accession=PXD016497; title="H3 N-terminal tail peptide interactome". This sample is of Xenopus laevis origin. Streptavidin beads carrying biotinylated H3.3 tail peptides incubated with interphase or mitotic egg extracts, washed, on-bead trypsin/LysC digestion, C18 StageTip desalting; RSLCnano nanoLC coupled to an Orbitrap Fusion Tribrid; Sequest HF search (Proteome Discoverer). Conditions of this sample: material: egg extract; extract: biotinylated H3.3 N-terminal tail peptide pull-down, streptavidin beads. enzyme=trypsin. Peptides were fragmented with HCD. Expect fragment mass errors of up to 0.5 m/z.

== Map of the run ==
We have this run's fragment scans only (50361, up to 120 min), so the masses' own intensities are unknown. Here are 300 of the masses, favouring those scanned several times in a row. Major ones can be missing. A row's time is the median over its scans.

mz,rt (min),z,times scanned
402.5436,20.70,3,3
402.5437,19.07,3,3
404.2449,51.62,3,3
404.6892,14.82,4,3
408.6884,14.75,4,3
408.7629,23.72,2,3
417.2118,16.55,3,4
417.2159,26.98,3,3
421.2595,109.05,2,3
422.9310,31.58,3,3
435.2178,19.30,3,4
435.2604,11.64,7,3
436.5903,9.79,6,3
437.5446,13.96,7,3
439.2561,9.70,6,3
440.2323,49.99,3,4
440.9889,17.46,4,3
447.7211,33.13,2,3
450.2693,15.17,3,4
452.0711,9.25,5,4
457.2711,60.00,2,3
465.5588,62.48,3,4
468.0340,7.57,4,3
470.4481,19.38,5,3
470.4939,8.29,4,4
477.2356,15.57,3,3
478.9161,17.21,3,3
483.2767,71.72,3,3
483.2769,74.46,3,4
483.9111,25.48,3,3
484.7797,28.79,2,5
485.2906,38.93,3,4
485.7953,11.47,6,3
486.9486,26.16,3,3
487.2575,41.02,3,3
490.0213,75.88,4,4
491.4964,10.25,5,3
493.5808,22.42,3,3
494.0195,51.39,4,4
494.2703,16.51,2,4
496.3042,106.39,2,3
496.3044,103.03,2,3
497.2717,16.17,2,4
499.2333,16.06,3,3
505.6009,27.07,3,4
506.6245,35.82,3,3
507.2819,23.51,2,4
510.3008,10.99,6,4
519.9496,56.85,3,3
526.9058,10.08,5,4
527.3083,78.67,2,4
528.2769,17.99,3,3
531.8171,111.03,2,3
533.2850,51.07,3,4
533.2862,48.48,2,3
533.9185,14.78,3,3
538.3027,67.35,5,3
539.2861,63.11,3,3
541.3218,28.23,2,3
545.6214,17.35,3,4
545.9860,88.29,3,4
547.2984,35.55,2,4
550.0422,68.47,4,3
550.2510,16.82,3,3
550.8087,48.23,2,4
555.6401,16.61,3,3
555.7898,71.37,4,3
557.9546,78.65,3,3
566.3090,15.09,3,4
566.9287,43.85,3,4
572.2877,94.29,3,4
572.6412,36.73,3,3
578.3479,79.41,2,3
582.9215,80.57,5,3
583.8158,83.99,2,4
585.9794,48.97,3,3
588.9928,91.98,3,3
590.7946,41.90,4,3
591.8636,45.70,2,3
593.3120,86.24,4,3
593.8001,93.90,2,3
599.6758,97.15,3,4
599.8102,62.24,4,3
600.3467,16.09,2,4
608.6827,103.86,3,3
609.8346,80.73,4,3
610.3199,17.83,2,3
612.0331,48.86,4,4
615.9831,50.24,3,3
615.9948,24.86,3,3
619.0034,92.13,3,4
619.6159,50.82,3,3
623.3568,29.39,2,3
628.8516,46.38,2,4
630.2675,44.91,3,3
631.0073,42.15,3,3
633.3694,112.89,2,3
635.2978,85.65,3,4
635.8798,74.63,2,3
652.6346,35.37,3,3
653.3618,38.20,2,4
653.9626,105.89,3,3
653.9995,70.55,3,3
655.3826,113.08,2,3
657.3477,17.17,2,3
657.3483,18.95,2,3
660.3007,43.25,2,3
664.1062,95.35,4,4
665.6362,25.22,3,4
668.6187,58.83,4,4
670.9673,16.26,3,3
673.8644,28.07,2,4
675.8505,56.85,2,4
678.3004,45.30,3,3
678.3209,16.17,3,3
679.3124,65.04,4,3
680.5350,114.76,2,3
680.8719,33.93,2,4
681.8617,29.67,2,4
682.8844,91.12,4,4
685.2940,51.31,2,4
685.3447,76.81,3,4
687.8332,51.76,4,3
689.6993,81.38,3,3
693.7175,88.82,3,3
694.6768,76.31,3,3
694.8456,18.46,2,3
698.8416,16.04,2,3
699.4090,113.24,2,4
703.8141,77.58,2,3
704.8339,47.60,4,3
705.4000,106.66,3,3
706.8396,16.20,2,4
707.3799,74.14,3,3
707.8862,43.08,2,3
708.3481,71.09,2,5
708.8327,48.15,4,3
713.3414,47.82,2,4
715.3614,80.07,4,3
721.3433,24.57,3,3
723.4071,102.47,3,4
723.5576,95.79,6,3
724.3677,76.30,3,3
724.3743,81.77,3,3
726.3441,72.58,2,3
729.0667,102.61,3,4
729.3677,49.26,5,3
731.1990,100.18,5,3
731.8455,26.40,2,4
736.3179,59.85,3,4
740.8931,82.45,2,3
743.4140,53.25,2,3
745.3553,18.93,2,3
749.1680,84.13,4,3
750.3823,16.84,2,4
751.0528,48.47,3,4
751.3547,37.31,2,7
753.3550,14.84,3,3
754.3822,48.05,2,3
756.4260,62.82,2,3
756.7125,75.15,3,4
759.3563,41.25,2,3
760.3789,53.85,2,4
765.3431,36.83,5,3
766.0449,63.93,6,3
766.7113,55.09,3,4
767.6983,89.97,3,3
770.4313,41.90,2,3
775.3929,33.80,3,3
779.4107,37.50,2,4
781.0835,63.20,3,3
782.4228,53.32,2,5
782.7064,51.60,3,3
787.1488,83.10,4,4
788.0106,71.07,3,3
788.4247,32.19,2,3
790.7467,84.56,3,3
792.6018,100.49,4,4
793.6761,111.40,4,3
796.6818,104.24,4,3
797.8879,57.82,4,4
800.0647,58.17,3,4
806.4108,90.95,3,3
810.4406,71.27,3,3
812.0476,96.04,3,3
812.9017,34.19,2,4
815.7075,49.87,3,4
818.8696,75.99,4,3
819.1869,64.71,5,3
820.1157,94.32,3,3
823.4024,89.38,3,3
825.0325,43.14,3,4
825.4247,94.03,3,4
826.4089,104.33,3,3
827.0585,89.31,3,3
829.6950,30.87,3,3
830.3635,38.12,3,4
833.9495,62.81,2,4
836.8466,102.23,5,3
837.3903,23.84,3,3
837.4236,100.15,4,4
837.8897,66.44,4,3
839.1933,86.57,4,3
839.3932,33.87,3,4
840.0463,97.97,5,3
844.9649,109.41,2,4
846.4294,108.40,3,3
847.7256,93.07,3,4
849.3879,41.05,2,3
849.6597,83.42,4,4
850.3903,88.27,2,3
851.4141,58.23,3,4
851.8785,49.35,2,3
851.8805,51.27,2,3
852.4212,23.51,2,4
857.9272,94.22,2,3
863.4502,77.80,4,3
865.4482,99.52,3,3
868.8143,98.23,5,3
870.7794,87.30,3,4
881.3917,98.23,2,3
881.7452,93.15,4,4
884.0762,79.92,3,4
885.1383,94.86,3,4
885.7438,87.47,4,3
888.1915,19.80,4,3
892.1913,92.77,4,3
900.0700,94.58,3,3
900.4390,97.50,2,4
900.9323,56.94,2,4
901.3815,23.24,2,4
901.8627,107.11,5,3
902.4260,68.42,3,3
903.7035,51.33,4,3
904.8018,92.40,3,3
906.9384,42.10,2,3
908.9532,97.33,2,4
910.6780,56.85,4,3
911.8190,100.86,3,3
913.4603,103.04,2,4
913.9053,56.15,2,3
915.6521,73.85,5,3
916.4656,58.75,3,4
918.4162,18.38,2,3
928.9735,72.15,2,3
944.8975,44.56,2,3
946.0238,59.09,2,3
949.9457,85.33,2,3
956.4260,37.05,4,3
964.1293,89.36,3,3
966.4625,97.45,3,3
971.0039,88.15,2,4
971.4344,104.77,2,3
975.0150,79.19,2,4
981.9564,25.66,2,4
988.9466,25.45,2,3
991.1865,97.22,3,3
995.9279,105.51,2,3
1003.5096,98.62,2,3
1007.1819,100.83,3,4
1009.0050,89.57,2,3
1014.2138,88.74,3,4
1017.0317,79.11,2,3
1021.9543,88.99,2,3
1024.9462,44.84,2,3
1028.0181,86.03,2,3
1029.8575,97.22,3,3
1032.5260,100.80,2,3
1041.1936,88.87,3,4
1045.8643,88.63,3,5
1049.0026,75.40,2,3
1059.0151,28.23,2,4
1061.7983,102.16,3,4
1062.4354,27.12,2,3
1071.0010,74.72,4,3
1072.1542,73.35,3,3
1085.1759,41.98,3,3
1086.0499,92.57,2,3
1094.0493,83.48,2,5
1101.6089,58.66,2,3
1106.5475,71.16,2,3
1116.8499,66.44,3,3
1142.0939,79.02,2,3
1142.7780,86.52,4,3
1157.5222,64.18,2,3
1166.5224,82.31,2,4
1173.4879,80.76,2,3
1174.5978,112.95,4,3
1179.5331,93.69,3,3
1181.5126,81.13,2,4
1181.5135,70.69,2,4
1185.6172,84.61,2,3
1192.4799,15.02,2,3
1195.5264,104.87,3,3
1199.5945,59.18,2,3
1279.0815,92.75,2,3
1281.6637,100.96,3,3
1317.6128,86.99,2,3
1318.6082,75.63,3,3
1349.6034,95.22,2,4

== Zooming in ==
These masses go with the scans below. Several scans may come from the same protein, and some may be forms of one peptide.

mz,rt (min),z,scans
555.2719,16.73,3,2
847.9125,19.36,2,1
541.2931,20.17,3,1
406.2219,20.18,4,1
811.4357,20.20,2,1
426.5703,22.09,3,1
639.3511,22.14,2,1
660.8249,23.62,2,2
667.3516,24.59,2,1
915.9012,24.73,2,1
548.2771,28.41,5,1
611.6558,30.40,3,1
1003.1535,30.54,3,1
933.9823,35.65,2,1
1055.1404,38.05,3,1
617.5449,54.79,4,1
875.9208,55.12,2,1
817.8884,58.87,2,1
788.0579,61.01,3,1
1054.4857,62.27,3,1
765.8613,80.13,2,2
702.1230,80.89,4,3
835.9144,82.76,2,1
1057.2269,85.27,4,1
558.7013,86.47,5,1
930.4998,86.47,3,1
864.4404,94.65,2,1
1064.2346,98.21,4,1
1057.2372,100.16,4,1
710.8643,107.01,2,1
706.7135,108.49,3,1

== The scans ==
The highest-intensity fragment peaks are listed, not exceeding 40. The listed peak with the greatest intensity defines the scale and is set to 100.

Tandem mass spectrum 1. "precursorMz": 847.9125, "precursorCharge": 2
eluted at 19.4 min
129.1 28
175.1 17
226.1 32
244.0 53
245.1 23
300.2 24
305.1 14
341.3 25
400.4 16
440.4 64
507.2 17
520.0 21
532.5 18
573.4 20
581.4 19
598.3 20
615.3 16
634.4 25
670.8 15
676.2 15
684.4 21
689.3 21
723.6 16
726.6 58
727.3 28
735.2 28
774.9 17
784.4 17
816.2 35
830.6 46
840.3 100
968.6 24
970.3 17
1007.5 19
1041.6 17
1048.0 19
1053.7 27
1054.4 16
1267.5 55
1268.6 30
Peak labels:
840.3: y8
968.6: y9
1267.5: y12
634.4: y12²⁺
727.3: b7
129.1: y1-H2O
507.2: b5-H2O
226.1: y2-H2O or b2-H2O
244.0: y2 or b2
341.3: b3 or y3-NH3
726.6: y14²⁺ or b14²⁺
1268.6: y12 isotope
Matches:
1) (+42.01)-SNPSPMAKPSNPSNPK | 0.99
From: Peptidyl-prolyl cis-trans isomerase D (ppid.S, Q641F7)

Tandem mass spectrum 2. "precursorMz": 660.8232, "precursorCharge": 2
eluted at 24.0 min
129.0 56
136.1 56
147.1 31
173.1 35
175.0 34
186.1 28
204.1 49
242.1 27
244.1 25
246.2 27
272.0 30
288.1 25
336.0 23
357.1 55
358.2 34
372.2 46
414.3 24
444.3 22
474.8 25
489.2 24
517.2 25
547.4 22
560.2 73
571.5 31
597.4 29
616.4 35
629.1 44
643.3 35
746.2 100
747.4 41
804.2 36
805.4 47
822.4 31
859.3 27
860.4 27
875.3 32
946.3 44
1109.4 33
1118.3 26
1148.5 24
Peak labels:
175.0: y1
246.2: y2
489.2: y4
746.2: y7
859.3: y8
946.3: y9
517.2: y10²⁺
1148.5: y11
173.1: b2
288.1: b3
444.3: b5-H2O
357.1: b4-H2O or y3-NH3
747.4: y7 isotope
Matches:
1) ATDSSLSAVDQAR | 0.98
From: HBS1-like protein (hbs1l.L, Q6GNS6)

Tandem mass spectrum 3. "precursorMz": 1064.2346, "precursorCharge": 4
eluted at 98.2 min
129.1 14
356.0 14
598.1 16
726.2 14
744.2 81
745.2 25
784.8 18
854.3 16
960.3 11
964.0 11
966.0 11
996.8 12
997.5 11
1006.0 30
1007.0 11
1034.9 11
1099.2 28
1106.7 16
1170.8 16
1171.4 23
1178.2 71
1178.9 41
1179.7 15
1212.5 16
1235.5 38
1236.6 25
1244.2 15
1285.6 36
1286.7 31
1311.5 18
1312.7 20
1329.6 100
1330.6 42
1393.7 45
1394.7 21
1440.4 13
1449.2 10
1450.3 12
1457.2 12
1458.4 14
Peak labels: -
Matches: unassigned

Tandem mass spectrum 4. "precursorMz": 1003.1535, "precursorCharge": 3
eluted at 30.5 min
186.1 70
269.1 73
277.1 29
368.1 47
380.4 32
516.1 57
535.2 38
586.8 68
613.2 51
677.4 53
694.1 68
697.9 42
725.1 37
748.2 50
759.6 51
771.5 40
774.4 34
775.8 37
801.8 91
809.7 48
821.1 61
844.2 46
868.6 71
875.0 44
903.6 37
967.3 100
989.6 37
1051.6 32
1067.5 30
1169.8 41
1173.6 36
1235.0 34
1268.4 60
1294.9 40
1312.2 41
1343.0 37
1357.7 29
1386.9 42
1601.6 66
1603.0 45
Peak labels:
586.8: y11²⁺
1601.6: y16
801.8: y16²⁺
1051.6: y21²⁺
759.6: y23³⁺
1268.4: y26²⁺
186.1: b2
967.3: b21²⁺
1067.5: b23²⁺
368.1: b4-H2O
875.0: b19²⁺ or y27³⁺
Matches:
1) NATVSGTTSSSDAVQPSASSPSLQSAAEKNK | 0.60
From: Stromal membrane-associated protein 1 isoform X1 (smap1.L, A0A1L8G9P3), if the peptide is right

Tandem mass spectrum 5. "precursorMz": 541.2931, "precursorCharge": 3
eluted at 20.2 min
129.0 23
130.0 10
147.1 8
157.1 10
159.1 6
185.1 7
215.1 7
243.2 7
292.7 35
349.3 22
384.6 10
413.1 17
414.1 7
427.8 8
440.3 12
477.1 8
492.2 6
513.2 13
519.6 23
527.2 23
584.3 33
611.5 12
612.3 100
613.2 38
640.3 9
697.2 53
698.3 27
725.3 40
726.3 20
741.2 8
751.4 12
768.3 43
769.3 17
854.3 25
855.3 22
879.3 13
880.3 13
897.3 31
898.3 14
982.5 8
Peak labels:
147.1: y1
413.1: y3
527.2: y4
640.3: y5
697.2: y6
349.3: y6²⁺
768.3: y7
384.6: y7²⁺
897.3: y8
185.1: b2
513.2: b5
612.3: b6
725.3: b7
854.3: b8
427.8: b8²⁺
982.5: b10
492.2: b10²⁺
129.0: y1-H2O
879.3: y8-H2O
440.3: y8-H2O²⁺
157.1: a2
584.3: y11²⁺ or a6
414.1: y3 isotope
613.2: b6 isotope
698.3: y6 isotope
726.3: b7 isotope
769.3: y7 isotope
898.3: y8 isotope
Matches:
1) AIRDGVIEAGINHEK | 0.99
From: 26S proteasome non-ATPase regulatory subunit 3 (XELAEV_18043155mg, A0A974H2J6)

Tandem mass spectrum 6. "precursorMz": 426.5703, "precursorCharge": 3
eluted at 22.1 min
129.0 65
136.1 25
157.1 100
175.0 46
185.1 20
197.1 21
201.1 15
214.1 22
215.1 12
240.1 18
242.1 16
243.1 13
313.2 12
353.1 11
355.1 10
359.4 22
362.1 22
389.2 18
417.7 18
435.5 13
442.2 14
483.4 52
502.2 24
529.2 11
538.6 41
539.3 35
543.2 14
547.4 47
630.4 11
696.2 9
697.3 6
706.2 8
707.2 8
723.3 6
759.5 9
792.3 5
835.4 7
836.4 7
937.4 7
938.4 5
Peak labels:
175.0: y1
723.3: y6
362.1: y6²⁺
242.1: y6³⁺
483.4: y8²⁺
547.4: y9²⁺
185.1: b2
313.2: b3
442.2: y4-NH3
835.4: y7-NH3
417.7: y7-H2O²⁺
157.1: a2 or y1-H2O
543.2: b10-H2O²⁺ or y5-NH3
136.1: immonium Y
Matches:
1) AIQLEYTGARR | 0.90
From: 26S proteasome non-ATPase regulatory subunit 3 (XELAEV_18043155mg, A0A974H2J6)

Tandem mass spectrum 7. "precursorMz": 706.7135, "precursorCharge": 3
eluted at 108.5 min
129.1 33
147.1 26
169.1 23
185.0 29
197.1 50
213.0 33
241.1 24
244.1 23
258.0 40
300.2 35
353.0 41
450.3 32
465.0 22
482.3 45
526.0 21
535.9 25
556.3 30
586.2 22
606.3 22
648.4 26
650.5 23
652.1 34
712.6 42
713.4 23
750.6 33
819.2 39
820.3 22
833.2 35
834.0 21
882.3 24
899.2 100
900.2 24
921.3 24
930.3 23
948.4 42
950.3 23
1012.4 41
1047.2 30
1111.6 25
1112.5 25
Peak labels:
147.1: y1
899.2: y7
450.3: y7²⁺
1012.4: y8
1111.6: y9
556.3: y9²⁺
648.4: y11²⁺
712.6: y12²⁺
819.2: y14²⁺
353.0: b3
482.3: b4
129.1: y1-H2O
882.3: y7-NH3
197.1: a2
900.2: y7 isotope
Matches:
1) (-17.03)-QIQELVEAIVLPM(+15.99)NHKEK | 0.90
From: 26S proteasome regulatory subunit 6A-A (psmc3-a, O42587) (or a close relative)

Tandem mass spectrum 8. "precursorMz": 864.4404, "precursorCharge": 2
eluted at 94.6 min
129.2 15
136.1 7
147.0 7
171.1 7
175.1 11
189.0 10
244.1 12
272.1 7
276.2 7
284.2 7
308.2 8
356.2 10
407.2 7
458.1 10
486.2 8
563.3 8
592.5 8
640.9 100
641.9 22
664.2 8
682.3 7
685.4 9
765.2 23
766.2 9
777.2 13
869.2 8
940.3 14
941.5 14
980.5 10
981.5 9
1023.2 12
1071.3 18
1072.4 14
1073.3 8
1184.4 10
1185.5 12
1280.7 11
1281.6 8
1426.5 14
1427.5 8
Peak labels:
147.0: y1
276.2: y2
563.3: y5
664.2: y6
777.2: y7
940.3: y8
1071.3: y9
1184.4: y10
685.4: y12²⁺
1426.5: y13
189.0: b2
171.1: b2-H2O
284.2: b3-H2O
136.1: immonium Y
1072.4: y9 isotope
1427.5: y13 isotope
Matches:
1) STIGGQIMYLTGMVEK | 0.99
From: SUP35 protein (SUP35, Q91855)

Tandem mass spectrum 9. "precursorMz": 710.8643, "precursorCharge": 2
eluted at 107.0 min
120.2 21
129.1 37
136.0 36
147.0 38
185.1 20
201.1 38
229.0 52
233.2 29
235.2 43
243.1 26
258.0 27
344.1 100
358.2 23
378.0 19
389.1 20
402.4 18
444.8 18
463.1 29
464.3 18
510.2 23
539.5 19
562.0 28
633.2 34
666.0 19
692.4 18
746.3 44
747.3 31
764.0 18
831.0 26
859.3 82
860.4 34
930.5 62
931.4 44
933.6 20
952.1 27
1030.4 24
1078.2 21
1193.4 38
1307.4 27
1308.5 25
Peak labels:
147.0: y1
389.1: y3
633.2: y5
746.3: y6
859.3: y7
930.5: y8
539.5: y9²⁺
1307.4: y11
229.0: b2
344.1: b3
562.0: b5
129.1: y1-H2O
258.0: y2-H2O
201.1: a2
463.1: a4
860.4: y7 isotope
931.4: y8 isotope
1308.5: y11 isotope
Matches:
1) LDDFALLEDLEK | 0.99
From: Serine/threonine-protein kinase PRP4 homolog (prp4k.S, Q5XGS7)

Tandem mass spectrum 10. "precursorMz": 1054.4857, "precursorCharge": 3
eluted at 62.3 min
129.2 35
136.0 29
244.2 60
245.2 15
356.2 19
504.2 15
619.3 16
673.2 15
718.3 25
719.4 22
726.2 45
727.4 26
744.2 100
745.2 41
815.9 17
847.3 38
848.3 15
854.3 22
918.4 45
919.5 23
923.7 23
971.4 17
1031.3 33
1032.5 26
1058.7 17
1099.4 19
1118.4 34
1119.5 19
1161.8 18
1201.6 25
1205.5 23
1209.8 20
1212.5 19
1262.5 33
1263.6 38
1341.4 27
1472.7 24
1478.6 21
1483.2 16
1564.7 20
Peak labels:
504.2: y4
619.3: y5
718.3: y6
847.3: y7
918.4: y8
1031.3: y9
1118.4: y10
1205.5: y11
1262.5: y12
1564.7: y15
1209.8: y22²⁺
673.2: b6
744.2: b7
1099.4: b10
1212.5: b11
1341.4: b12
726.2: b7-H2O
244.2: b4²⁺ or b2
1263.6: b24-NH3²⁺ or b24-H2O²⁺
745.2: b7 isotope
848.3: y7 isotope
919.5: y8 isotope
1119.5: y10 isotope
Matches:
1) KDNEDAAPEELEQQSTNGSSLAEVDEVTR | 0.99
From: ATP-binding cassette sub-family F member 2 (abcf2.S, A0A8J0SYL0)

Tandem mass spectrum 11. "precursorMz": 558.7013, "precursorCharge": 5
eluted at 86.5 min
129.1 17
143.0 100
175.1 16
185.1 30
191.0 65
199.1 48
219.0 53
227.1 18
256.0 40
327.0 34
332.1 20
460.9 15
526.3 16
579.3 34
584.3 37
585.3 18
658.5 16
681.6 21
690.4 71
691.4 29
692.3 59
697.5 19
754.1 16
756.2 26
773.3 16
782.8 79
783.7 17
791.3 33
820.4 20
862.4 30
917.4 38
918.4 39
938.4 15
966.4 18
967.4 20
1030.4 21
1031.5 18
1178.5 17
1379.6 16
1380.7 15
Peak labels:
175.1: y1
526.3: y4
917.4: y7
1030.4: y8
584.3: y9²⁺
1379.6: y11
690.4: y11²⁺
782.8: y21³⁺
820.4: y22³⁺
219.0: b2
332.1: b3
191.0: a2
1380.7: y11 isotope
Matches:
1) SMLLSAVGGREVPIPDHIDIYHLTR | 0.90
From: ATP-binding cassette sub-family F member 2 (abcf2.S, A0A8J0SYL0)

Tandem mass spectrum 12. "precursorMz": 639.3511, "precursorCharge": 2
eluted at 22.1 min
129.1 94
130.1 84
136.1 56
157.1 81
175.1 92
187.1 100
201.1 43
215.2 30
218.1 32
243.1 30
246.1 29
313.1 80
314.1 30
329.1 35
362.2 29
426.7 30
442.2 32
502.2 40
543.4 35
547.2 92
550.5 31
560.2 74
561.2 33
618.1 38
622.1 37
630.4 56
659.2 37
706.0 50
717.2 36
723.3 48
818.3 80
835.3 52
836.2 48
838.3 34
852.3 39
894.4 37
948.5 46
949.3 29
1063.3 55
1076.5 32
Same neutral mass as scan 6, at another charge and at about the same time. The peaks in common include that scan's b3, y1, y6, y6²⁺ and y9²⁺.
Peak labels:
175.1: y1
560.2: y5
723.3: y6
362.2: y6²⁺
852.3: y7
426.7: y7²⁺
547.2: y9²⁺
313.1: b3
157.1: a2 or y1-H2O
630.4: precursor-H2O²⁺
136.1: immonium Y
561.2: y5 isotope
Matches:
1) AIQLEYTGARR | 0.99
From: 26S proteasome non-ATPase regulatory subunit 3 (XELAEV_18043155mg, A0A974H2J6)

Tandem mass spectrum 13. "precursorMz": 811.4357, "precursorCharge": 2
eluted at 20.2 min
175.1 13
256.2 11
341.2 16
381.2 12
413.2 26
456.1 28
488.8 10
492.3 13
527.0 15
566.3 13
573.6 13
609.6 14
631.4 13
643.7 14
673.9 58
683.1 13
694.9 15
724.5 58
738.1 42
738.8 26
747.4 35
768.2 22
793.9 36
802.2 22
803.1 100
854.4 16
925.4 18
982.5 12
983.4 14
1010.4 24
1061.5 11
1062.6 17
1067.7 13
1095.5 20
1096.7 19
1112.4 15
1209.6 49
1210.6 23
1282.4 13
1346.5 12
The same neutral mass as scan 5, at another charge and at about the same time. Recurring here: that scan's b8, b10, y3 and y7.
Peak labels:
413.2: y3
768.2: y7
1010.4: y9
341.2: b3
456.1: b4
854.4: b8
925.4: b9
982.5: b10
1095.5: b11
1209.6: b12
1346.5: b13
673.9: b13²⁺
738.1: b14²⁺
802.2: precursor-H2O²⁺
1210.6: b12 isotope
Matches:
1) AIRDGVIEAGINHEK | 0.99
From: 26S proteasome non-ATPase regulatory subunit 3 (XELAEV_18043155mg, A0A974H2J6)

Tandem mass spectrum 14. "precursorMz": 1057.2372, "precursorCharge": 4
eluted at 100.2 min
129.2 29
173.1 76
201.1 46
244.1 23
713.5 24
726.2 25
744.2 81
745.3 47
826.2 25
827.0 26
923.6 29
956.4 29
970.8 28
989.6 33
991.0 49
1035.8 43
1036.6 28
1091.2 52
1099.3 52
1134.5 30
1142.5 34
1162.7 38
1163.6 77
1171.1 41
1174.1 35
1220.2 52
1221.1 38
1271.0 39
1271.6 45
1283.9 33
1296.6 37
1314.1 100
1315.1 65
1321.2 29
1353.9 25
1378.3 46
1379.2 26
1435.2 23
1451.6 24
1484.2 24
Peak labels:
991.0: y16²⁺
1091.2: y18²⁺
1134.5: y19²⁺
1220.2: y21²⁺
1271.0: y22²⁺
1314.1: y23²⁺
1378.3: y24²⁺
244.1: b2
744.2: b7
1099.3: b10
726.2: b7-H2O
1451.6: b13-H2O
745.3: b7 isotope
Matches:
1) KDNEDAAPEELEQQSTNGSSLAEVDEVTRQMEEFELR isolated at M+2 | 0.90
From: ATP-binding cassette sub-family F member 2 (abcf2.S, A0A8J0SYL0)

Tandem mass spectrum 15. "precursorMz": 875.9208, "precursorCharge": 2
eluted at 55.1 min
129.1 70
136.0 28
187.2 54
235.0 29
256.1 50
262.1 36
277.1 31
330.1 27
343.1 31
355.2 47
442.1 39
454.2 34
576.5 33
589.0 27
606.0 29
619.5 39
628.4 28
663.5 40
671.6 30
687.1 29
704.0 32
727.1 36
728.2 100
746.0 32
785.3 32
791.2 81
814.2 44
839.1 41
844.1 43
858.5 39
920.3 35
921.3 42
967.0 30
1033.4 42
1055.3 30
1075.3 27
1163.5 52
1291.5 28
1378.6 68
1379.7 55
Peak labels:
262.1: y2
920.3: y8
1033.4: y9
1291.5: y11
1378.6: y12
187.2: b2
589.0: b6
256.1: b3-H2O
355.2: b4-H2O
442.1: b5-H2O
1379.7: y12 isotope
Matches:
1) VSSVSEELEASELESR | 0.99
From: Kinetochore protein NDC80 (ndc80.L, Q0IH25)

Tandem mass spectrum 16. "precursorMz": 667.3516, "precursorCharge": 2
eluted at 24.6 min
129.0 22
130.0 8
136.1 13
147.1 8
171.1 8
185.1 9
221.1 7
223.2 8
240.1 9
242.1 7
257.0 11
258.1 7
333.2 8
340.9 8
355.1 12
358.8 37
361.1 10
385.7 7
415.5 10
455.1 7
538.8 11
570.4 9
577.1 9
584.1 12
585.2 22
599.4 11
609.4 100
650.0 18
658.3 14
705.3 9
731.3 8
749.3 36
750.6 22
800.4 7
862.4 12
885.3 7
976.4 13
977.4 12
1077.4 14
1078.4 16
Peak labels:
147.1: y1
361.1: y3
749.3: y7
862.4: y8
976.4: y9
1077.4: y10
257.0: b3
585.2: b6
242.1: y2-H2O
731.3: y7-H2O
240.1: b3-NH3
340.9: b4-NH3
455.1: b5-NH3
129.0: b2 or y1-H2O
658.3: precursor-H2O²⁺
Matches:
1) AGQTNLTEASTLK | 0.99
From: Mitotic deacetylase-associated SANT domain protein isoform X1 (mideas.L, A0A8J0TLL8)

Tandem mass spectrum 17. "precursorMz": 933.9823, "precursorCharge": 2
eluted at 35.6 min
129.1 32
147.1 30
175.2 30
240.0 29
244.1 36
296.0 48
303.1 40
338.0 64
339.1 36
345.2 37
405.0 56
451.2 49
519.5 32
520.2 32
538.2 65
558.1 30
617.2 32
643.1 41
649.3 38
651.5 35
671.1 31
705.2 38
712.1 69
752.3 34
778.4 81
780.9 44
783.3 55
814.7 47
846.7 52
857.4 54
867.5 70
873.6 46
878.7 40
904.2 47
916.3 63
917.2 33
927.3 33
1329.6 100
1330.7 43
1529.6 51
Peak labels:
175.2: y1
617.2: y5
1329.6: y12
1529.6: y14
338.0: b3
451.2: b4
538.2: b5
520.2: b5-H2O
1330.7: y12 isotope
Matches:
1) AHELSPDDKAVSSEILR | 0.90
From: Peptidyl-prolyl cis-trans isomerase D (ppid.S, Q641F7)

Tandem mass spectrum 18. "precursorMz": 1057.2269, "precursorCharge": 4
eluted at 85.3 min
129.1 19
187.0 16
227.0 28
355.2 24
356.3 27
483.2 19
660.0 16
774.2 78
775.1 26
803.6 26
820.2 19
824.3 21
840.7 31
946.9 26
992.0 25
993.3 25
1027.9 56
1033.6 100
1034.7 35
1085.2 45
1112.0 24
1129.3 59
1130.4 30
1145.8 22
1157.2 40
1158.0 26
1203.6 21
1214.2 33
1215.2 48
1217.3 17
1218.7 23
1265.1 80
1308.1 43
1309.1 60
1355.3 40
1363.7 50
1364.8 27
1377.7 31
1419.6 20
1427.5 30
Peak labels:
992.0: y16²⁺
1085.2: y18²⁺
1157.2: y20²⁺
1214.2: y21²⁺
1265.1: y22²⁺
1308.1: y23²⁺
774.2: b7
1129.3: b10
1355.3: b12
227.0: b2-NH3
775.1: b7 isotope
1130.4: b10 isotope
Matches:
1) KDNEDTAPEEPEQQSTNGSSVTEVDEVTKQMEEFELR | 0.90
From: a variant or close relative of ATP-binding cassette sub-family F member 2 (abcf2.S, A0A8J0SYL0)

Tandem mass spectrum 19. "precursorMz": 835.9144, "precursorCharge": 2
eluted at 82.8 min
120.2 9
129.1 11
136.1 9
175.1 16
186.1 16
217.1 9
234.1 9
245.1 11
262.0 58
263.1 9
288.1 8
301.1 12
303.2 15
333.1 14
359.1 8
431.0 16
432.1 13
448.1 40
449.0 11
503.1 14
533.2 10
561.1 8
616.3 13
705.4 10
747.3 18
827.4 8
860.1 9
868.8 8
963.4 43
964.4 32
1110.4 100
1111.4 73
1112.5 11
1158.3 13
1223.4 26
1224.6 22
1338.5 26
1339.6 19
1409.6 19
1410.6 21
Peak labels:
175.1: y1
303.2: y2
432.1: y3
503.1: y4
616.3: y5
747.3: y6
963.4: y8
1110.4: y9
1223.4: y10
1338.5: y11
1409.6: y12
705.4: y12²⁺
262.0: b2
333.1: b3
448.1: b4
561.1: b5
245.1: b2-NH3
431.0: b4-NH3
234.1: a2
533.2: a5
449.0: b4 isotope
964.4: y8 isotope
1111.4: y9 isotope
1224.6: y10 isotope
1339.6: y11 isotope
1410.6: y12 isotope
Matches:
1) FNADIFESMLAEKR | 0.99
From: a variant or close relative of Rpl10-prov protein (rpl10.S, Q7ZXK4)

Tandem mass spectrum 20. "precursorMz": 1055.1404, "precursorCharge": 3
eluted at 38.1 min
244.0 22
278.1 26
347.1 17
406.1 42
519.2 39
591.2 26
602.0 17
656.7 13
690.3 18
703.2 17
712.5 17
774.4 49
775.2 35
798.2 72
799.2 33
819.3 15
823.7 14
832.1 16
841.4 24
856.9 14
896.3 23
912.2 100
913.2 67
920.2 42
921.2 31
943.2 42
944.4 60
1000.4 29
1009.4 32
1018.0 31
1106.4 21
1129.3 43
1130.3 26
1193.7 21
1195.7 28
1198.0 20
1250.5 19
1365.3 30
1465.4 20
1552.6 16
Peak labels:
347.1: y3
591.2: y5
690.3: y6
819.3: y7
920.2: y8
1106.4: y10
1193.7: y11
1250.5: y12
1552.6: y15
1018.0: y19²⁺
1195.7: y22²⁺
244.0: b2
602.0: b5
703.2: b6
774.4: b7
1000.4: b9
1129.3: b10
832.1: y16-H2O²⁺ or y16-NH3²⁺
896.3: y17-H2O²⁺ or y17-NH3²⁺
1465.4: b13-H2O or y14
921.2: y8 isotope
1130.3: b10 isotope
Matches:
1) KDNEDTAPEEPEQQSTNGSSVTEVDEVTK | 0.99
From: a variant or close relative of ATP-binding cassette sub-family F member 2 (abcf2.S, A0A8J0SYL0)

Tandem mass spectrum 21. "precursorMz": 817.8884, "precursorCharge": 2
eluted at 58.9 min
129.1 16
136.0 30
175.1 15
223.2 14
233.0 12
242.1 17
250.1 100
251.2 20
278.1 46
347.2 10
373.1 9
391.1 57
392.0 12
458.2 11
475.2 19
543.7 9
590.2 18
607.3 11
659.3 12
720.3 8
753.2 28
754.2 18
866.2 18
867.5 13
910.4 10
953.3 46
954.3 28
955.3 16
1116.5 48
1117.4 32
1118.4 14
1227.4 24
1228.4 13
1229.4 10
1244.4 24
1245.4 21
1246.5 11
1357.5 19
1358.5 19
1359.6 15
Peak labels:
347.2: y3
475.2: y4
590.2: y5
753.2: y6
866.2: y7
953.3: y8
1116.5: y9
1244.4: y10
1357.5: y11
278.1: b2
391.1: b3
129.1: y1-H2O
458.2: y4-NH3
1227.4: y10-NH3
373.1: b3-H2O
250.1: a2
136.0: immonium Y
392.0: b3 isotope
754.2: y6 isotope
954.3: y8 isotope
1117.4: y9 isotope
1228.4: y10-NH3 isotope
1245.4: y10 isotope
1358.5: y11 isotope
Matches:
1) NYLQYSLYDQAEK | 0.99
From: 26S proteasome non-ATPase regulatory subunit 3 (XELAEV_18043155mg, A0A974H2J6)

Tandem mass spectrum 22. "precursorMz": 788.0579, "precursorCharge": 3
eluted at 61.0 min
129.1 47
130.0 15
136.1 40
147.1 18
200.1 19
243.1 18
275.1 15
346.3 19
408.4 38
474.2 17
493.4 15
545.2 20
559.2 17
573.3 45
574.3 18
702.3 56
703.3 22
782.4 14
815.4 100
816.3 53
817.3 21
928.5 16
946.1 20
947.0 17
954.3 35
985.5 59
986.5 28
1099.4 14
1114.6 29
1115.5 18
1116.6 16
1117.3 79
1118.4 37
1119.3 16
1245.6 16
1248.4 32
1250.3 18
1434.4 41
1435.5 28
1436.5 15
Peak labels:
147.1: y1
275.1: y2
346.3: y3
474.2: y4
573.3: y5
702.3: y6
815.4: y7
408.4: y7²⁺
928.5: y8
985.5: y9
493.4: y9²⁺
1114.6: y10
1245.6: y11
946.1: y16²⁺
954.3: b9
1117.3: b10
559.2: b10²⁺
1248.4: b11
1434.4: b13
545.2: a6
1099.4: b10-H2O or b20-H2O²⁺
782.4: precursor-H2O³⁺
136.1: immonium Y
574.3: y5 isotope
703.3: y6 isotope
816.3: y7 isotope
986.5: y9 isotope
1115.5: y10 isotope
1118.4: b10 isotope
1435.5: b13 isotope
Matches:
1) GATELTHEDYMEGILEVQAKK | 0.99
From: 26S proteasome regulatory subunit 6A-A (psmc3-a, O42587) (or a close relative)

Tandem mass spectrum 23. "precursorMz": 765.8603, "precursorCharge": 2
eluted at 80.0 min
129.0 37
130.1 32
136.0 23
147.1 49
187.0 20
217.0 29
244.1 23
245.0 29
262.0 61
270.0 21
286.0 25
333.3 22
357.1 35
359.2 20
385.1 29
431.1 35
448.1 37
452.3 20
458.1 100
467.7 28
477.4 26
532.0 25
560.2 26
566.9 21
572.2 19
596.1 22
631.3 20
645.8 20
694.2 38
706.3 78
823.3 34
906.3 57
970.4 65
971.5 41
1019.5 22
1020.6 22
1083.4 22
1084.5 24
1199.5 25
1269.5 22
Relative to scan 19, this peptide measures about 140.11 Da lighter. Shared peaks include that scan's b2 and b4. Shifted by that mass: scan 19's y8 to 823.3 (y7 here), y9 to 970.4 (y8 here), y10 to 1083.4 (y9 here), y12 to 1269.5 (y11 here).
Peak labels:
147.1: y1
694.2: y6
823.3: y7
970.4: y8
1083.4: y9
1269.5: y11
262.0: b2
448.1: b4
129.0: y1-H2O
244.1: b2-H2O
245.0: b2-NH3
431.1: b4-NH3
906.3: b8-H2O
971.5: y8 isotope
Matches:
1) FNADIFESM(+15.99)LAEK | 0.99
From: a variant or close relative of Rpl10-prov protein (rpl10.S, Q7ZXK4)

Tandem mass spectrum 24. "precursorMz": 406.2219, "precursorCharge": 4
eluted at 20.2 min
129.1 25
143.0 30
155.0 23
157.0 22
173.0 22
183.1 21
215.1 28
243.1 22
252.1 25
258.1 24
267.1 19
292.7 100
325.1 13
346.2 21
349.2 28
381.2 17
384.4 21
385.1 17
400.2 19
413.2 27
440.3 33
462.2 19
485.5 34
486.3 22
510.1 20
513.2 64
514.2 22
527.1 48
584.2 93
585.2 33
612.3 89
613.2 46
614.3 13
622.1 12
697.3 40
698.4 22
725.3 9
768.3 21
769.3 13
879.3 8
The same neutral mass as scan 5, at another charge and at about the same time. Shared peaks include scan 5's b5, b6, b7, y3, y4, y6, y6²⁺ and y7.
Peak labels:
413.2: y3
527.1: y4
697.3: y6
349.2: y6²⁺
768.3: y7
385.1: y7²⁺
584.2: y11²⁺
513.2: b5
612.3: b6
725.3: b7
129.1: y1-H2O
258.1: y2-H2O
440.3: y8-H2O²⁺
157.0: a2
514.2: b5 isotope
613.2: b6 isotope
698.4: y6 isotope
769.3: y7 isotope
Matches:
1) AIRDGVIEAGINHEK | 0.99
From: 26S proteasome non-ATPase regulatory subunit 3 (XELAEV_18043155mg, A0A974H2J6)

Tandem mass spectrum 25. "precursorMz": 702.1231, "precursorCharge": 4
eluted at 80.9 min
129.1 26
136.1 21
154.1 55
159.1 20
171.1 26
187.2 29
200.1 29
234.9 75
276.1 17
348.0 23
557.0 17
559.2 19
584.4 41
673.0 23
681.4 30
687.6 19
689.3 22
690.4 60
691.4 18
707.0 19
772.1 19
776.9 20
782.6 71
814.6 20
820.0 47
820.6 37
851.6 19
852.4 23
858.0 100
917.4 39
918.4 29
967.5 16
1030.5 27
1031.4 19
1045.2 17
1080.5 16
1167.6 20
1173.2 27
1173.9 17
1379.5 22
Relative to scan 11, the neutral mass is about 15.99 Da heavier. Shared peaks include that scan's y7, y8, y9²⁺, y11, y11²⁺ and y21³⁺. Moved by the same mass: that scan's b2 to 234.9, b3 to 348.0.
Peak labels:
276.1: y2
689.3: y5
917.4: y7
1030.5: y8
1167.6: y9
584.4: y9²⁺
1379.5: y11
690.4: y11²⁺
1173.2: y21²⁺
782.6: y21³⁺
858.0: y23³⁺
234.9: b2
348.0: b3
559.2: b11²⁺
820.0: b16²⁺
136.1: immonium Y
918.4: y7 isotope
1031.4: y8 isotope
Matches:
1) SM(+15.99)LLSAVGGREVPIPDHIDIYHLTR | 0.90
From: ATP-binding cassette sub-family F member 2 (abcf2.S, A0A8J0SYL0)

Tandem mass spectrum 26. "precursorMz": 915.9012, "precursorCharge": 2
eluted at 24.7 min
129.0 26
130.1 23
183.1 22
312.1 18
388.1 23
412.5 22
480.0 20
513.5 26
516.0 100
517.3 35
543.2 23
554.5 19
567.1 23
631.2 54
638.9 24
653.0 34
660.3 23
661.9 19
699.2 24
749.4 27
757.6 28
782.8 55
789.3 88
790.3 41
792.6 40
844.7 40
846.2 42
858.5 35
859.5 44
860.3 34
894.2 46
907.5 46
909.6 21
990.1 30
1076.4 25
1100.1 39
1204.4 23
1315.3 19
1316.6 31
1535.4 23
Peak labels:
516.0: y5
631.2: y6
1204.4: y11
859.5: y16²⁺
513.5: b5
1315.3: b12
129.0: y1-H2O
183.1: a2
Matches:
1) LPSNTNDDVDEDPTGNK | 0.90
From: Splicing factor 3B subunit 3 (sf3b3.L, A0A1L8GLL3)

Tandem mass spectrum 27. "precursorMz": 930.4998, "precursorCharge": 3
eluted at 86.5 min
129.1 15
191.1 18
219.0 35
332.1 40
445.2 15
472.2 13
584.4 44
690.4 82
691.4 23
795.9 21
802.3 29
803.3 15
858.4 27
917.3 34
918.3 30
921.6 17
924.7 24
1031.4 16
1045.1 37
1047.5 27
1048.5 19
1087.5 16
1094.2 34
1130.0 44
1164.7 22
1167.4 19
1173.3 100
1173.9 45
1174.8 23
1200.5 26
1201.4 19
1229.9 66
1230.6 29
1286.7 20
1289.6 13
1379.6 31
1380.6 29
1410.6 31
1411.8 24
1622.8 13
The same neutral mass as scan 11, at another charge and at about the same time. Recurring here: that scan's b2, b3, y7, y9²⁺, y11 and y11²⁺.
Peak labels:
802.3: y6
917.3: y7
1167.4: y9
584.4: y9²⁺
1379.6: y11
690.4: y11²⁺
795.9: y13²⁺
1094.2: y19²⁺
1130.0: y20²⁺
1173.3: y21²⁺
1229.9: y22²⁺
219.0: b2
332.1: b3
445.2: b4
1200.5: b12
1410.6: b14
1622.8: b16
924.7: precursor-H2O³⁺
803.3: y6 isotope
1201.4: b12 isotope
1380.6: y11 isotope
1411.8: b14 isotope
Matches:
1) SMLLSAVGGREVPIPDHIDIYHLTR | 0.90
From: ATP-binding cassette sub-family F member 2 (abcf2.S, A0A8J0SYL0)

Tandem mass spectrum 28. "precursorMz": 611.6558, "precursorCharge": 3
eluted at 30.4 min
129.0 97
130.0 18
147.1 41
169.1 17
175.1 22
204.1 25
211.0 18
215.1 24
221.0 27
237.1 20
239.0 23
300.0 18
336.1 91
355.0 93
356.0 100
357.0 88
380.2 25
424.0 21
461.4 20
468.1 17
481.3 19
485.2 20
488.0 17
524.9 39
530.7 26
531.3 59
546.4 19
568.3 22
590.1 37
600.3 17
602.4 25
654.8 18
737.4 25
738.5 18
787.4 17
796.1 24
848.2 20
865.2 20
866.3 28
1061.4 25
Peak labels:
147.1: y1
204.1: y2
461.4: y5
590.1: y6
737.4: y7
865.2: y8
1061.4: y10
531.3: y10²⁺
796.1: y14²⁺
380.2: b3
481.3: b4
129.0: y1-H2O
215.1: a2
485.2: b8²⁺ or y13³⁺
Matches:
1) LEHTYKPVQFEGSLGK | 0.99
From: Protein PAT1 homolog 1 (patl1, Q32N92)

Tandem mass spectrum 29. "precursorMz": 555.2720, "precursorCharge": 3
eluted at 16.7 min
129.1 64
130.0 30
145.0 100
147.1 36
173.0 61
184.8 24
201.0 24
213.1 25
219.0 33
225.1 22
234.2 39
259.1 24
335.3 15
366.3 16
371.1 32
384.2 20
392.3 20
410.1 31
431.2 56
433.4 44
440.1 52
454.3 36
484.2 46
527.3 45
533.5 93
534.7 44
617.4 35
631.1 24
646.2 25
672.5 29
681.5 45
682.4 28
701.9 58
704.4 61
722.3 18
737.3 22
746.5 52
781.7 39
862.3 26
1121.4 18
Peak labels:
147.1: y1
234.2: y2
617.4: y11²⁺
746.5: y13²⁺
781.7: y14²⁺
173.0: b2
431.2: b4
129.1: y1-H2O
737.3: y13-H2O²⁺
145.0: a2
Matches:
1) TAEELNTDKGLEESK | 0.90
From: Mitotic deacetylase-associated SANT domain protein isoform X1 (mideas.L, A0A8J0TLL8)

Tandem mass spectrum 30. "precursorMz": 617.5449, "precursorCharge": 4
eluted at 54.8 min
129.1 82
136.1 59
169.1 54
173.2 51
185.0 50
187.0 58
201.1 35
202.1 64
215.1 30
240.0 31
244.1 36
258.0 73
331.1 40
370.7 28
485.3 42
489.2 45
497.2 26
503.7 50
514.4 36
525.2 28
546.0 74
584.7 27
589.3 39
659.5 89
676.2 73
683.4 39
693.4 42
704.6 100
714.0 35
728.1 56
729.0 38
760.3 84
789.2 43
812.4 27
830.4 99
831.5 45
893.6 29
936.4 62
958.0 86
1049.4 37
Peak labels:
497.2: y9²⁺
893.6: y15²⁺
958.0: y16²⁺
704.6: y18³⁺
258.0: b3
129.1: y1-H2O
812.4: b8-NH3
525.2: a6
Matches:
1) AADVPVEFEEHHLSEVQNMASK | 0.60
From: Isocitrate dehydrogenase [NAD] subunit, mitochondrial (XELAEV_18008676mg, A0A974HZV4), if the peptide is right

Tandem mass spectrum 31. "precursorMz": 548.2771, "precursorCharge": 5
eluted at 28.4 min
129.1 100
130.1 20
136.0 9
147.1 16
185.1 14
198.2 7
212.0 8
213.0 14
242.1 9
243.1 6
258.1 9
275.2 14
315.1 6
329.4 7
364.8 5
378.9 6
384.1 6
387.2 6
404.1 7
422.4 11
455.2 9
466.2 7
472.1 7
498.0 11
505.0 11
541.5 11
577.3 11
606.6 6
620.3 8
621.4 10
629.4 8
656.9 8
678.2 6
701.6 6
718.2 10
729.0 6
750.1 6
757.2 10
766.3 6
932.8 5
Peak labels:
147.1: y1
315.1: y3
258.1: y5²⁺
455.2: y10²⁺
422.4: y13³⁺
577.3: y17³⁺
701.6: y20³⁺
129.1: y1-H2O
Matches:
1) QQAPPNADWHISQAQRPGPSGAQPAK | 0.90
From: Protocadherin gamma-B1 isoform X1 (LOC108710881, A0A8J1MLW3)

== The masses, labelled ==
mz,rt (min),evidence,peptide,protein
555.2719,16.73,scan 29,TAEELNTDKGLEESK,mideas.L
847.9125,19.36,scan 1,(+42.01)-SNPSPMAKPSNPSNPK,ppid.S
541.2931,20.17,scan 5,AIRDGVIEAGINHEK,26S proteasome non-ATPase regulatory subunit 3 (A0A974H2J6)
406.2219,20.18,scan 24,AIRDGVIEAGINHEK,26S proteasome non-ATPase regulatory subunit 3 (A0A974H2J6)
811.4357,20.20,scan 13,AIRDGVIEAGINHEK,26S proteasome non-ATPase regulatory subunit 3 (A0A974H2J6)
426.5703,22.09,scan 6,AIQLEYTGARR,26S proteasome non-ATPase regulatory subunit 3 (A0A974H2J6)
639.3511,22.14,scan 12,AIQLEYTGARR,26S proteasome non-ATPase regulatory subunit 3 (A0A974H2J6)
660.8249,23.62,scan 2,ATDSSLSAVDQAR,hbs1l.L
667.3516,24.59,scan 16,AGQTNLTEASTLK,mideas.L
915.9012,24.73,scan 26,LPSNTNDDVDEDPTGNK,sf3b3.L
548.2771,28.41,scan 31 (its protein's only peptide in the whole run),QQAPPNADWHISQAQRPGPSGAQPAK,Protocadherin gamma-B1 isoform X1 (A0A8J1MLW3) (rests on one peptide)
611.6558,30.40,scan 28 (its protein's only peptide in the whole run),LEHTYKPVQFEGSLGK,patl1 (rests on one peptide)
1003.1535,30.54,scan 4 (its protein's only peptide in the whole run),NATVSGTTSSSDAVQPSASSPSLQSAAEKNK (uncertain),"smap1.L, if the peptide is right (rests on one peptide)"
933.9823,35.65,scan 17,AHELSPDDKAVSSEILR,ppid.S
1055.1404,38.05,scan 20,KDNEDTAPEEPEQQSTNGSSVTEVDEVTK,a variant or close relative of abcf2.S
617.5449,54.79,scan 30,AADVPVEFEEHHLSEVQNMASK (uncertain),"Isocitrate dehydrogenase [NAD] subunit, mitochondrial (A0A974HZV4), if the peptide is right"
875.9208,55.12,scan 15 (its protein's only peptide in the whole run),VSSVSEELEASELESR,ndc80.L (rests on one peptide)
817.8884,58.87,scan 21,NYLQYSLYDQAEK,26S proteasome non-ATPase regulatory subunit 3 (A0A974H2J6)
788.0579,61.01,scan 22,GATELTHEDYMEGILEVQAKK,psmc3-a (or a close relative)
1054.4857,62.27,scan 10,KDNEDAAPEELEQQSTNGSSLAEVDEVTR,abcf2.S
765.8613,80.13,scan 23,FNADIFESM(+15.99)LAEK,a variant or close relative of rpl10.S
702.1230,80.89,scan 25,SM(+15.99)LLSAVGGREVPIPDHIDIYHLTR,abcf2.S
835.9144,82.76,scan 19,FNADIFESMLAEKR,a variant or close relative of rpl10.S
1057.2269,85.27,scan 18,KDNEDTAPEEPEQQSTNGSSVTEVDEVTKQMEEFELR,a variant or close relative of abcf2.S
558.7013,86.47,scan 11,SMLLSAVGGREVPIPDHIDIYHLTR,abcf2.S
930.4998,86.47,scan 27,SMLLSAVGGREVPIPDHIDIYHLTR,abcf2.S
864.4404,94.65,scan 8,STIGGQIMYLTGMVEK,SUP35
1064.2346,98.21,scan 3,unlabelled,-
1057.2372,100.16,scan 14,KDNEDAAPEELEQQSTNGSSLAEVDEVTRQMEEFELR isolated at M+2,abcf2.S
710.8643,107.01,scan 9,LDDFALLEDLEK,prp4k.S
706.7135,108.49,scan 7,(-17.03)-QIQELVEAIVLPM(+15.99)NHKEK,psmc3-a (or a close relative)

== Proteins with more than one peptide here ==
- Scans 1 and 17: 2 peptides of Peptidyl-prolyl cis-trans isomerase D (ppid.S, Q641F7). These scans cover residues 2-17 and 333-349 of its 370 residues.
- Scans 5, 6, 12, 13, 21 and 24: 3 peptides of 26S proteasome non-ATPase regulatory subunit 3 (XELAEV_18043155mg, A0A974H2J6). These scans cover residues 270-282, 310-320 and 454-468 of its 547 residues.
- Scans 7 and 22: 2 peptides of 26S proteasome regulatory subunit 6A-A (psmc3-a, O42587). These scans cover residues 178-195 and 395-415 of its 423 residues. Each could also come from a close relative.
- Scans 10, 11, 14, 18, 20, 25 and 27: 5 peptides of ATP-binding cassette sub-family F member 2 (abcf2.S, A0A8J0SYL0) or of its close relatives.
- Scans 16 and 29: 2 peptides of Mitotic deacetylase-associated SANT domain protein isoform X1 (mideas.L, A0A8J0TLL8). These scans cover residues 544-556 and 898-912 of its 1080 residues.
- Scans 19 and 23: 2 peptides of Rpl10-prov protein (rpl10.S, Q7ZXK4) or of its close relatives.